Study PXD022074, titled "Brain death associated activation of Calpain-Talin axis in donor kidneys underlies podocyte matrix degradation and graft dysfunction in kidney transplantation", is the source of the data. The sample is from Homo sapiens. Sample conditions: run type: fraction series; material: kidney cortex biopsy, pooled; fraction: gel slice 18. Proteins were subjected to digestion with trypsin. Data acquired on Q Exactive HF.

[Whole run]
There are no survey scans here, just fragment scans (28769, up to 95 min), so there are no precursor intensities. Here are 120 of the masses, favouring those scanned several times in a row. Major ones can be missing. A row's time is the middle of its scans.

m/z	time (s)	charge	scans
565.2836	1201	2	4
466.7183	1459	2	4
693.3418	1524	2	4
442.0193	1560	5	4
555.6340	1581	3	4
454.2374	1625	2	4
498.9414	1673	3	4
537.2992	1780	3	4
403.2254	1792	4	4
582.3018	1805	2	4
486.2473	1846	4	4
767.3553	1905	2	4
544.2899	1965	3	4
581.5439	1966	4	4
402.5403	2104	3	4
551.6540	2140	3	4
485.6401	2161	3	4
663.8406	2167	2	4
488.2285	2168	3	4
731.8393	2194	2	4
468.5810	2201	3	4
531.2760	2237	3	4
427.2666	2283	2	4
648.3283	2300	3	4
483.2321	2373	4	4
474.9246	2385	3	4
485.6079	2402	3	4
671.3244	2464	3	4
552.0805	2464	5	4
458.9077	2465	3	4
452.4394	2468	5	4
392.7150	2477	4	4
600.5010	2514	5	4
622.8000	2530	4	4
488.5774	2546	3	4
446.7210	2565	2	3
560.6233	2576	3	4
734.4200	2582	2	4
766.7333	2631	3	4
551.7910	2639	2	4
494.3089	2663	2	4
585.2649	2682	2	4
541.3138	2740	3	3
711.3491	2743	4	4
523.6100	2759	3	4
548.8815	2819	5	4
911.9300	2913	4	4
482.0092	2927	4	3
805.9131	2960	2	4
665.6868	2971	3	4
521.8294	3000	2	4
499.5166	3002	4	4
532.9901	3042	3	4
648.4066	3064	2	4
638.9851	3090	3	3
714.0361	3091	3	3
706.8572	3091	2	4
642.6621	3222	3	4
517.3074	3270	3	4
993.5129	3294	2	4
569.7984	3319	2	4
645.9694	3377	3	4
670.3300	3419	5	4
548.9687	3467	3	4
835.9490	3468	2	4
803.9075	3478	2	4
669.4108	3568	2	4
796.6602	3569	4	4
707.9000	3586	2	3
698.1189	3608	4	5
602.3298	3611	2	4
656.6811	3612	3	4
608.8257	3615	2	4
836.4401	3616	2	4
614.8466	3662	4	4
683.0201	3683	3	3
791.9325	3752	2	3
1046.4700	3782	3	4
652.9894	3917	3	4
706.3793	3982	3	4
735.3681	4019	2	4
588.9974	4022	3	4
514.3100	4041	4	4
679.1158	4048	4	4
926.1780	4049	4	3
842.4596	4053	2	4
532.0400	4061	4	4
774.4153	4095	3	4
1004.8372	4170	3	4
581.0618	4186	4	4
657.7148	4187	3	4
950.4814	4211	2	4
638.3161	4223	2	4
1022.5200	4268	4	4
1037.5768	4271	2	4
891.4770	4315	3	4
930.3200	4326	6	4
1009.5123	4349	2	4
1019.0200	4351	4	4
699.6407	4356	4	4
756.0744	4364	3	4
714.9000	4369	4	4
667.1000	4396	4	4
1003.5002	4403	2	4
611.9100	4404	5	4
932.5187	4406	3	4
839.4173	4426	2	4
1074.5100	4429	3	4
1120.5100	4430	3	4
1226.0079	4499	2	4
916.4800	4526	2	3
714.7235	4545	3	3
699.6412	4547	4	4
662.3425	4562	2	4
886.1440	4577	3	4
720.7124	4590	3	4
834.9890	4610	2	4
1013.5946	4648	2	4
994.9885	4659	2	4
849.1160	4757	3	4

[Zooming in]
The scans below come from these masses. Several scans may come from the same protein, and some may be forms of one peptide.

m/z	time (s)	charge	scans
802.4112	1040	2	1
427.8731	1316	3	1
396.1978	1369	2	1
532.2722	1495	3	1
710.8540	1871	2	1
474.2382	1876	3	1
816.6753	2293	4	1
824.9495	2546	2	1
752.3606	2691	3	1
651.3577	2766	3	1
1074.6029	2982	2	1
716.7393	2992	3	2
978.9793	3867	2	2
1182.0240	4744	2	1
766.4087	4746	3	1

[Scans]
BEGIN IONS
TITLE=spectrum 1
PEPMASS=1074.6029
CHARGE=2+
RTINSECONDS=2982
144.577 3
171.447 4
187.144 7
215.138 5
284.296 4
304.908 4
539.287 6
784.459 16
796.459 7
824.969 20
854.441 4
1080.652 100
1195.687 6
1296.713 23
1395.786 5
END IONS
Assigned peaks: 1080.652 [y10], 1296.713 [y12], 824.969 [y16++], 784.459 [y7], 187.144 [a2], 796.459 [y15++], 539.287 [b6-H2O], 1195.687 [y11], 215.138 [b2], 1395.786 [y13]
What it could be:
* TLLGDGPVVTDPKAPNVVVTR - 0.90
Protein: Rho GDP-dissociation inhibitor 2 (ARHGDIB, P52566)

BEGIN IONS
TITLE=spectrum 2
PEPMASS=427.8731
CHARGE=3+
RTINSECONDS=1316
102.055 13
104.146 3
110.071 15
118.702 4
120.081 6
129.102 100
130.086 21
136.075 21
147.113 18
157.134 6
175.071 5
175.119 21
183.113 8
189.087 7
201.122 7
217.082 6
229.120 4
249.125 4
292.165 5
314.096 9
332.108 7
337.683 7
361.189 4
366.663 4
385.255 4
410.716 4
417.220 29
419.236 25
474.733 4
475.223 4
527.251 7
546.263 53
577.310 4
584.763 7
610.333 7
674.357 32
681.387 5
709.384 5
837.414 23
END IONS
Assigned peaks: 546.263 [y5], 674.357 [y6], 417.220 [y4], 837.414 [y7], 136.075 [immonium Y], 175.119 [y1], 102.055 [immonium E], 314.096 [int(DSE-H2O)], 337.683 [y6++], 189.087 [int(SE-CO)], 201.122 [a2], 332.108 [int(DSE)], 584.763 [y10++], 527.251 [y9++], 217.082 [int(SE)], 292.165 [int(YK)], 474.733 [y8-H2O++], 475.223 [y8-NH3++], 229.120 [b2]
What it could be:
* LDSEYKEGGQR - 0.99
Protein: Transmembrane protein 19 (TMEM19, Q96HH6)

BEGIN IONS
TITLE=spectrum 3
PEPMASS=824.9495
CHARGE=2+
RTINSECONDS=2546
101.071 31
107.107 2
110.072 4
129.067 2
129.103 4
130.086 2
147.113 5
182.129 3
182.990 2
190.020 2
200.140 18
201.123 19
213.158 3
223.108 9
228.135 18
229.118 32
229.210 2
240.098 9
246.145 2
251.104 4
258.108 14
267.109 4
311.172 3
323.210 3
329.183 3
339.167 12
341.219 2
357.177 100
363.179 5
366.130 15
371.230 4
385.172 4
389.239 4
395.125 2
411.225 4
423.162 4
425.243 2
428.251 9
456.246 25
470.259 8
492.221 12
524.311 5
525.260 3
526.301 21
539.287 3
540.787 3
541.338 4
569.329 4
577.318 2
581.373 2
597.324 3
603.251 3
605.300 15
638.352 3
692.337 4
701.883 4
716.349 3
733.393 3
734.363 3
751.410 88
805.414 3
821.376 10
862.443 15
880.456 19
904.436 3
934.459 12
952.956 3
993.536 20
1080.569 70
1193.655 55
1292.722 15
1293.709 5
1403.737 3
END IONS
Assigned peaks: 357.177 [b3], 751.410 [y6], 1080.569 [y9], 1193.655 [y10], 229.118 [b2], 101.071 [immonium Q], 456.246 [b4], 526.301 [y4], 993.536 [y8], 201.123 [a2], 880.456 [y7], 200.140 [int(QV-CO)], 228.135 [int(QV)], 605.300 [int(PQHEL)], 1292.722 [y11], 862.443 [y7-H2O], 258.108 [int(EQ)], 492.221 [int(EPQH)], 339.167 [b3-H2O], 240.098 [int(EQ-H2O)], 428.251 [a4], 470.259 [int(EQVL)], 147.113 [y1], 363.179 [int(PQH)], 267.109 [int(HE)], 389.239 [y3], 701.883 [y12-H2O++], 129.103 [y1-H2O], 371.230 [y3-H2O], 569.329 [b5], 541.338 [a5], 110.072 [immonium H], 213.158 [int(VL)], 597.324 [y10++], 540.787 [y9++], 733.393 [y6-H2O], 329.183 [a3], 638.352 [b6-H2O], 341.219 [int(QVL)], 130.086 [y1-NH3]
What it could be:
* VEQVLSLEPQHELK - 0.99
Protein: Vesicle-associated membrane protein-associated protein B/C (VAPB, O95292)

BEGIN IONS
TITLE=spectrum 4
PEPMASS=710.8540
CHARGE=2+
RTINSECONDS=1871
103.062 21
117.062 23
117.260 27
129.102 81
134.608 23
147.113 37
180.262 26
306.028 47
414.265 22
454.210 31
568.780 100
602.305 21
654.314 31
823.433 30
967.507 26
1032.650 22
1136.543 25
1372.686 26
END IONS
Assigned peaks: 568.780 [y9++], 129.102 [y1-H2O], 147.113 [y1], 454.210 [y3], 654.314 [y11++], 823.433 [y6], 967.507 [b9], 1136.543 [y9]
What it could be:
* LGNPTDRNVC[+57.0215]FK - 0.90
Protein: Vesicle-associated membrane protein-associated protein B/C (VAPB, O95292)

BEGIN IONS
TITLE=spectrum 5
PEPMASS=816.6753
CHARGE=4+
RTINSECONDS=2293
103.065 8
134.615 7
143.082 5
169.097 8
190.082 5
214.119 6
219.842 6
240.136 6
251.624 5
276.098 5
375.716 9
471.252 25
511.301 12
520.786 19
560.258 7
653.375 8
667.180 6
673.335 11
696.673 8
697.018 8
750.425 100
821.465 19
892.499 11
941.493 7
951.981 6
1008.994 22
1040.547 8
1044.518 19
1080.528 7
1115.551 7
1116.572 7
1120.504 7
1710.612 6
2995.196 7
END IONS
Assigned peaks: 750.425 [y8], 471.252 [b10++], 1008.994 [b22++], 821.465 [y9], 1044.518 [b23++], 520.786 [b11++], 511.301 [y5], 892.499 [y10], 375.716 [y8++], 1040.547 [b11], 653.375 [y7], 696.673 [b23+++], 169.097 [int(PA)], 941.493 [b10], 1115.551 [b25++], 951.981 [b20++], 240.136 [int(AAP)], 214.119 [b3], 143.082 [b2]
What it could be:
* AAAAGRFPAQVPSAHQPSASGGAAAAAAAPAAPAAPR - 0.90
Protein: E3 ubiquitin-protein ligase ZNRF2 (ZNRF2, Q8NHG8)

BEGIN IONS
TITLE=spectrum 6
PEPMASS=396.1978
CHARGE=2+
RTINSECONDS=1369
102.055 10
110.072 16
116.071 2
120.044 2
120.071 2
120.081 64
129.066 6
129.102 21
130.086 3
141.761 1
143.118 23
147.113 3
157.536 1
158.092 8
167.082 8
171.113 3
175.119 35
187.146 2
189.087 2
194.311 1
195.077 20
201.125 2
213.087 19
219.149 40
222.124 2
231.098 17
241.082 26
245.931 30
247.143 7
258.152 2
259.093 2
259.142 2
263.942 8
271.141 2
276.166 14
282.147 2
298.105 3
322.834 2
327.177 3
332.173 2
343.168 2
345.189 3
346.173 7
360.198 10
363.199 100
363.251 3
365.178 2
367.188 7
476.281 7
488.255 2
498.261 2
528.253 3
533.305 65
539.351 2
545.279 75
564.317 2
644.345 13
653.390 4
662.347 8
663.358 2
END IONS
Assigned peaks: 363.199 [y3], 533.305 [y5], 175.119 [y1], 241.082 [b2-H2O], 143.118 [int(GL-CO)], 231.098 [a2], 276.166 [y2], 644.345 [y6-H2O], 102.055 [a1], 158.092 [y1-NH3], 662.347 [y6], 476.281 [y4], 346.173 [y3-NH3], 171.113 [int(GL)], 298.105 [b3-H2O], 345.189 [y3-H2O], 259.093 [b2], 259.142 [y2-NH3], 189.087 [int(ST)], 201.125 [int(LS)], 258.152 [y2-H2O]
What it could be:
* EEGLSTR - 0.99
Protein: Vesicle-associated membrane protein-associated protein B/C (VAPB, O95292)

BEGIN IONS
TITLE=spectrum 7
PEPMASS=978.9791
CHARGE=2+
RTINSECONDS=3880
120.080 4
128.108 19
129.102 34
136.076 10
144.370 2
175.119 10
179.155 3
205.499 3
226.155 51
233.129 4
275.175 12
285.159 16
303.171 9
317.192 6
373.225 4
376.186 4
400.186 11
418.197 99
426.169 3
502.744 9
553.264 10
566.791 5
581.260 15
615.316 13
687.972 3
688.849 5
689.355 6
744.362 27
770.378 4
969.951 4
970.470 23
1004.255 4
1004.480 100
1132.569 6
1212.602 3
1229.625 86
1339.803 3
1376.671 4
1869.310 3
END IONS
Assigned peaks: 1004.480 [y9], 418.197 [b3], 1229.625 [y11], 226.155 [int(PK)], 744.362 [y7], 970.470 [parent-NH3++], 128.108 [a1], 285.159 [b2-H2O], 581.260 [b4], 615.316 [y11++], 275.175 [a2], 400.186 [b3-H2O], 136.076 [immonium Y], 553.264 [a4], 175.119 [y1], 303.171 [b2], 502.744 [y9++], 317.192 [y3], 1132.569 [y10], 689.355 [y12++ isotope], 566.791 [y10++], 688.849 [y12++], 770.378 [y13++], 373.225 [int(FPK)], 120.080 [immonium F], 1212.602 [y11-NH3]
What it could be:
* [+42.0106]-LFDYFPKPYPNSEAAR - 0.85
* something else - 0.15
Protein: Cytochrome c1, heme protein, mitochondrial (CYC1, P08574)

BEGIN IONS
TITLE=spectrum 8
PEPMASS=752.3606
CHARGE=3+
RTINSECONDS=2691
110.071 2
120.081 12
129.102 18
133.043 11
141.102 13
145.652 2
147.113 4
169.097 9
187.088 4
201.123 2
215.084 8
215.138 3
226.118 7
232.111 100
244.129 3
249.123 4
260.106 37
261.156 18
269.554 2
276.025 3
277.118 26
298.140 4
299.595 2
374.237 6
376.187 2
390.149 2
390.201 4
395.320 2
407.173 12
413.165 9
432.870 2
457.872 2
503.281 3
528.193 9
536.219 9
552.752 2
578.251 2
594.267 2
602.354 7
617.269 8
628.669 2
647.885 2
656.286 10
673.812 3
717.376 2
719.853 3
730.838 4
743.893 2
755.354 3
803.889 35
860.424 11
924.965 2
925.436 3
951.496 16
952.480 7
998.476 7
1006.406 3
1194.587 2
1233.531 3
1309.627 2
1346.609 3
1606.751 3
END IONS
Assigned peaks: 232.111 [a2], 260.106 [b2], 803.889 [y14++], 277.118 [int(FE)], 261.156 [y2], 129.102 [y1-H2O], 951.496 [y8], 141.102 [int(PA-CO)], 120.081 [immonium F], 407.173 [b3], 133.043 [a1], 860.424 [y15++], 656.286 [int(PAEN[+0.9840]DK)], 536.219 [b4], 169.097 [int(PA)], 528.193 [int(PAEN[+0.9840]D)], 413.165 [int(PAEN[+0.9840])], 998.476 [y17++], 602.354 [y5], 374.237 [y3], 147.113 [y1], 249.123 [int(FE-CO)], 298.140 [int(PAE)], 390.201 [int(FEL)], 755.354 [y13++], 503.281 [y4], 244.129 [y2-NH3], 1606.751 [y14], 719.853 [y12++], 376.187 [int(VFE)], 924.965 [y16++], 1309.627 [y11], 717.376 [y6], 110.071 [immonium H]
What it could be:
* C[+57.0215]VFELPAEN[+0.9840]DKPHDVEINK - 0.90
Protein: Vesicle-associated membrane protein-associated protein B/C (VAPB, O95292)

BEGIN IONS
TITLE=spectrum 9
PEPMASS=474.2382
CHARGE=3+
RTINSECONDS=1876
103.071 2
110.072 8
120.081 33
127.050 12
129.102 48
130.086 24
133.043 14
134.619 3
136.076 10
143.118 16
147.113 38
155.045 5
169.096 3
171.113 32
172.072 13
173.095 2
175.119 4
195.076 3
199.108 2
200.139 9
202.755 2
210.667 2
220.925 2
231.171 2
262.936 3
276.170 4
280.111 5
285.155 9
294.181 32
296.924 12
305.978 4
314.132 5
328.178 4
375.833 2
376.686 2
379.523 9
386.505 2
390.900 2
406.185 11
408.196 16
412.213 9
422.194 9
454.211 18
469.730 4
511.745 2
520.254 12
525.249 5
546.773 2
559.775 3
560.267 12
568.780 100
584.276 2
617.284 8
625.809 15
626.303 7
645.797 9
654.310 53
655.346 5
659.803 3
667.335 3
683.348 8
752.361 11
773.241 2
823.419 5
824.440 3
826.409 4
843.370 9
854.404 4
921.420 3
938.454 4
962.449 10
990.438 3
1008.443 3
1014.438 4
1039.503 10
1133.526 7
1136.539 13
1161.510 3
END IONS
Same neutral mass as scan 4, at another charge and at about the same time. The peaks in common include scan 4's y1, y3, y6, y9, y9++ and y11++.
Assigned peaks: 568.780 [y9++], 654.310 [y11++], 129.102 [y1-H2O], 147.113 [y1], 120.081 [immonium F], 294.181 [y2], 171.113 [b2], 130.086 [y1-NH3], 454.211 [y3], 143.118 [a2], 625.809 [y10++], 133.043 [immonium C(cam)], 1136.539 [y9], 172.072 [int(GN)], 560.267 [y9-NH3++], 520.254 [y8++], 1039.503 [y8], 645.797 [y11-NH3++], 412.213 [y6++], 285.155 [b3], 379.523 [y9+++], 617.284 [y10-NH3++], 683.348 [int(PTDRNV)], 314.132 [int(PTD)], 823.419 [y6], 469.730 [y7++], 276.170 [y2-H2O], 938.454 [y7], 559.775 [y9-H2O++], 921.420 [y7-NH3], 667.335 [y5], 511.745 [y8-NH3++], 584.276 [int(PTDRN)], 199.108 [int(PT)]
What it could be:
* LGNPTDRNVC[+57.0215]FK - 0.99
Protein: Vesicle-associated membrane protein-associated protein B/C (VAPB, O95292)

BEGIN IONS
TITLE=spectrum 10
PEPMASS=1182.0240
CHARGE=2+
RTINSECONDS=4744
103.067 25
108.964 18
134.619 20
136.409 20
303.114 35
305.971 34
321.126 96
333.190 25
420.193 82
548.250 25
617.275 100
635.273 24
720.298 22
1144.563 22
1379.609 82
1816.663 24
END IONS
Assigned peaks: 617.275 [b5-H2O], 321.126 [b2], 420.193 [b3], 1379.609 [y12], 303.114 [b2-H2O], 548.250 [b4], 333.190 [y2]
What it could be:
* [+42.0106]-FMVQSMFAPTDTSDMEAVWK - 0.40
* something else - 0.60
Protein: Vesicle-associated membrane protein-associated protein B/C (VAPB, O95292), if the peptide is right

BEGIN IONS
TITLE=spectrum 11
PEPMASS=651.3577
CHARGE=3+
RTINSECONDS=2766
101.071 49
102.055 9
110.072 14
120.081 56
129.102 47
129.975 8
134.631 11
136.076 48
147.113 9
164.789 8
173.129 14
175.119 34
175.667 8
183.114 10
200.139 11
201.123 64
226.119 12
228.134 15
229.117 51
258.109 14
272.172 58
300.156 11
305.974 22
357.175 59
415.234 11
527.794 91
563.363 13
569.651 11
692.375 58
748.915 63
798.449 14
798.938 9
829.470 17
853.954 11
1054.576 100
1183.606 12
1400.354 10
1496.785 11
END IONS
Against scan 3, the neutral mass is about 303.17 Da heavier. Recurring here: that scan's b2 and b3. Shifted by that mass, divided by the ion's charge: scan 3's y4 to 829.470 (y6 here), y6 to 1054.576 (y8 here), y7 to 1183.606 (y9 here), y9++ to 692.375 (y11++ here), y10++ to 748.915 (y12++ here).
Assigned peaks: 1054.576 [y8], 527.794 [y8++], 201.123 [a2], 748.915 [y12++], 357.175 [b3], 692.375 [y11++], 120.081 [immonium F], 229.117 [b2], 101.071 [immonium Q], 175.119 [y1], 829.470 [y6], 228.134 [int(QV)], 110.072 [immonium H], 258.109 [int(EQ)], 798.449 [y13++], 563.363 [y4], 226.119 [int(PQ)], 1183.606 [y9], 853.954 [y14-NH3++], 415.234 [y6++], 200.139 [int(QV-CO)], 102.055 [immonium E]
What it could be:
* VEQVLSLEPQHELKFR - 0.99
Protein: Vesicle-associated membrane protein-associated protein B/C (VAPB, O95292)

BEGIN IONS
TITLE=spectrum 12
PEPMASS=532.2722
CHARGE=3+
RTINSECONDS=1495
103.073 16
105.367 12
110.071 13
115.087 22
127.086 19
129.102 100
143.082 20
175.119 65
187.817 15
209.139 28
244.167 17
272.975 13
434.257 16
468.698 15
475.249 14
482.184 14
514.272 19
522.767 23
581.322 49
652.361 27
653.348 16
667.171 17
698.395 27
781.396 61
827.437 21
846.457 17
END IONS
Assigned peaks: 175.119 [y1], 781.396 [y6], 581.322 [y4], 652.361 [y5], 115.087 [a2], 143.082 [b2], 514.272 [b5], 434.257 [y3]
What it could be:
* AANKEATQEAFMKR - 0.99
Protein: Fructose-bisphosphate aldolase B (ALDOB, P05062)

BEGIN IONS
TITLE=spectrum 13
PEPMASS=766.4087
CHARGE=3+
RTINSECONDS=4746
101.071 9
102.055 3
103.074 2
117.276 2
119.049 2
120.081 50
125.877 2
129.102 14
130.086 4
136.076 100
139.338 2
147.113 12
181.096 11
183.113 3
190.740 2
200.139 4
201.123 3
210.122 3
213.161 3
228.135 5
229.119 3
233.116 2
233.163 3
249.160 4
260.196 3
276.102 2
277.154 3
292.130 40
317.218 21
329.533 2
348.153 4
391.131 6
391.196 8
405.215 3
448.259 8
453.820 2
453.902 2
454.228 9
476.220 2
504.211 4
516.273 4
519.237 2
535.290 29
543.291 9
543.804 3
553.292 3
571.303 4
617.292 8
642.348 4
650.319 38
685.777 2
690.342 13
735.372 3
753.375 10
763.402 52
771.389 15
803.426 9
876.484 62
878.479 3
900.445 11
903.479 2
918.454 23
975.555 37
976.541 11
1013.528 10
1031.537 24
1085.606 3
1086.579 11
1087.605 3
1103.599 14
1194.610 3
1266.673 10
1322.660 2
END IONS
Assigned peaks: 136.076 [immonium Y], 876.484 [y8], 763.402 [y7], 120.081 [immonium F], 292.130 [int(YQ)], 650.319 [y6], 975.555 [y9], 535.290 [y5], 1031.537 [b9], 918.454 [b8], 317.218 [y3], 771.389 [b7], 129.102 [y1-H2O], 147.113 [y1], 1086.579 [y10-NH3], 900.445 [b8-H2O], 753.375 [b7-H2O], 1013.528 [b9-H2O], 1266.673 [y11], 454.228 [b4-H2O], 101.071 [immonium Q], 391.196 [int(YQV)], 448.259 [y4], 391.131 [int(DSMG)], 228.135 [int(QV)], 516.273 [b9++], 348.153 [int(AEF)], 642.348 [b6], 130.086 [y1-NH3], 571.303 [b5], 200.139 [int(QV-CO)], 213.161 [int(VL)], 260.196 [y2], 405.215 [int(LYQ)], 1194.610 [b10], 553.292 [b5-H2O], 102.055 [a1], 277.154 [b5-H2O++], 1085.606 [y10-H2O], 201.123 [a2], 229.119 [b2], 1322.660 [b11], 276.102 [int(SMG)]
What it could be:
* EVKDVAEFLYQVLIDSMGLK - 0.99
Protein: Signal recognition particle receptor subunit beta (SRPRB, Q9Y5M8)

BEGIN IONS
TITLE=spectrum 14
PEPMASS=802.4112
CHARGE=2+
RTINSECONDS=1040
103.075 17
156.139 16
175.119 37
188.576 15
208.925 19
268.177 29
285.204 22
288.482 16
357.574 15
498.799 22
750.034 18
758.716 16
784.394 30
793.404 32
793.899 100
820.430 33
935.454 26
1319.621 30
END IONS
Assigned peaks: 793.899 [parent-NH3++], 175.119 [y1], 820.430 [y7], 793.404 [parent-H2O++], 1319.621 [y12], 784.394 [b7], 268.177 [b2-NH3], 935.454 [y8], 285.204 [b2]
What it could be:
* KRPATDDSSTQNKR - 0.90
Protein: Cyclin-dependent kinase inhibitor 1B (CDKN1B, P46527)

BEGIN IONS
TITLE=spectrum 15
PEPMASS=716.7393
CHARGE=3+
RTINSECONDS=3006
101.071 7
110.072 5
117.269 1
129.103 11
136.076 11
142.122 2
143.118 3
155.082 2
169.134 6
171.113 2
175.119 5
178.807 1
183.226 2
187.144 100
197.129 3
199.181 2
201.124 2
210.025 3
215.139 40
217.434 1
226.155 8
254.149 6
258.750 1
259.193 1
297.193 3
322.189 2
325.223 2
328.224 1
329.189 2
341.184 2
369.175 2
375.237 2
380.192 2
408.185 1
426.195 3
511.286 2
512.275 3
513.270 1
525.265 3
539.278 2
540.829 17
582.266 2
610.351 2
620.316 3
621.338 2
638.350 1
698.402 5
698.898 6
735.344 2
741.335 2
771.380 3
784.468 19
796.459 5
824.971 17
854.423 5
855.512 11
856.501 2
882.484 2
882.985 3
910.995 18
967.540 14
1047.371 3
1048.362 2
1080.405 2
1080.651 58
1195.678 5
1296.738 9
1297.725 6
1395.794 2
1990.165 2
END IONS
Same neutral mass as scan 1, in a different charge state and at about the same time. Recurring here: scan 1's b2, y7, y10, y11, y12, y13, y15++ and y16++.
Assigned peaks: 187.144 [a2], 1080.651 [y10], 215.139 [b2], 784.468 [y7], 910.995 [y18++], 540.829 [y10++], 824.971 [y16++], 967.540 [y19++], 855.512 [y8], 1296.738 [y12], 226.155 [int(PK)], 254.149 [int(GPV)], 698.898 [y13++ isotope], 796.459 [y15++], 1195.678 [y11], 698.402 [y13++], 175.119 [y1], 143.118 [int(LG-CO)], 882.985 [y17++ isotope], 512.275 [int(PVVTD)], 197.129 [b2-H2O], 297.193 [int(PKA)], 610.351 [int(PNVVVT)], 375.237 [y3], 882.484 [y17++], 341.184 [int(DPK)], 1395.794 [y13], 171.113 [int(LG)], 201.124 [int(VT)], 369.175 [int(DGPV)], 539.278 [b6-H2O], 155.082 [int(GP)], 638.350 [b13-H2O++], 328.224 [b3]
What it could be:
* TLLGDGPVVTDPKAPNVVVTR - 0.99
Protein: Rho GDP-dissociation inhibitor 2 (ARHGDIB, P52566)

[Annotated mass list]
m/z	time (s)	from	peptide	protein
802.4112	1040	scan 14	KRPATDDSSTQNKR	CDKN1B
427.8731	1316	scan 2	LDSEYKEGGQR	TMEM19
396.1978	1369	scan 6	EEGLSTR	VAPB
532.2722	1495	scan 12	AANKEATQEAFMKR	ALDOB
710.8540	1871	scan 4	LGNPTDRNVC[+57.0215]FK	VAPB
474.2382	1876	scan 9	LGNPTDRNVC[+57.0215]FK	VAPB
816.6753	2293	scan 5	AAAAGRFPAQVPSAHQPSASGGAAAAAAAPAAPAAPR	ZNRF2
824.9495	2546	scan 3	VEQVLSLEPQHELK	VAPB
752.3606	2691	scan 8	C[+57.0215]VFELPAEN[+0.9840]DKPHDVEINK	VAPB
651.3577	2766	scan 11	VEQVLSLEPQHELKFR	VAPB
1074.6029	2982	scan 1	TLLGDGPVVTDPKAPNVVVTR	ARHGDIB
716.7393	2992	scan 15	TLLGDGPVVTDPKAPNVVVTR	ARHGDIB
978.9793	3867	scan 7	[+42.0106]-LFDYFPKPYPNSEAAR	CYC1
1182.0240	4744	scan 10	[+42.0106]-FMVQSMFAPTDTSDMEAVWK (only a guess)	VAPB, if the peptide is right
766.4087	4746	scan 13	EVKDVAEFLYQVLIDSMGLK	SRPRB

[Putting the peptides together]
- Scans 3, 4, 6, 8, 9 and 11: 5 peptides of Vesicle-associated membrane protein-associated protein B/C (VAPB, O95292). These scans cover residues 4-19, 32-43, 121-139 and 217-223 of its 243 residues. Scan 10 may belong here too.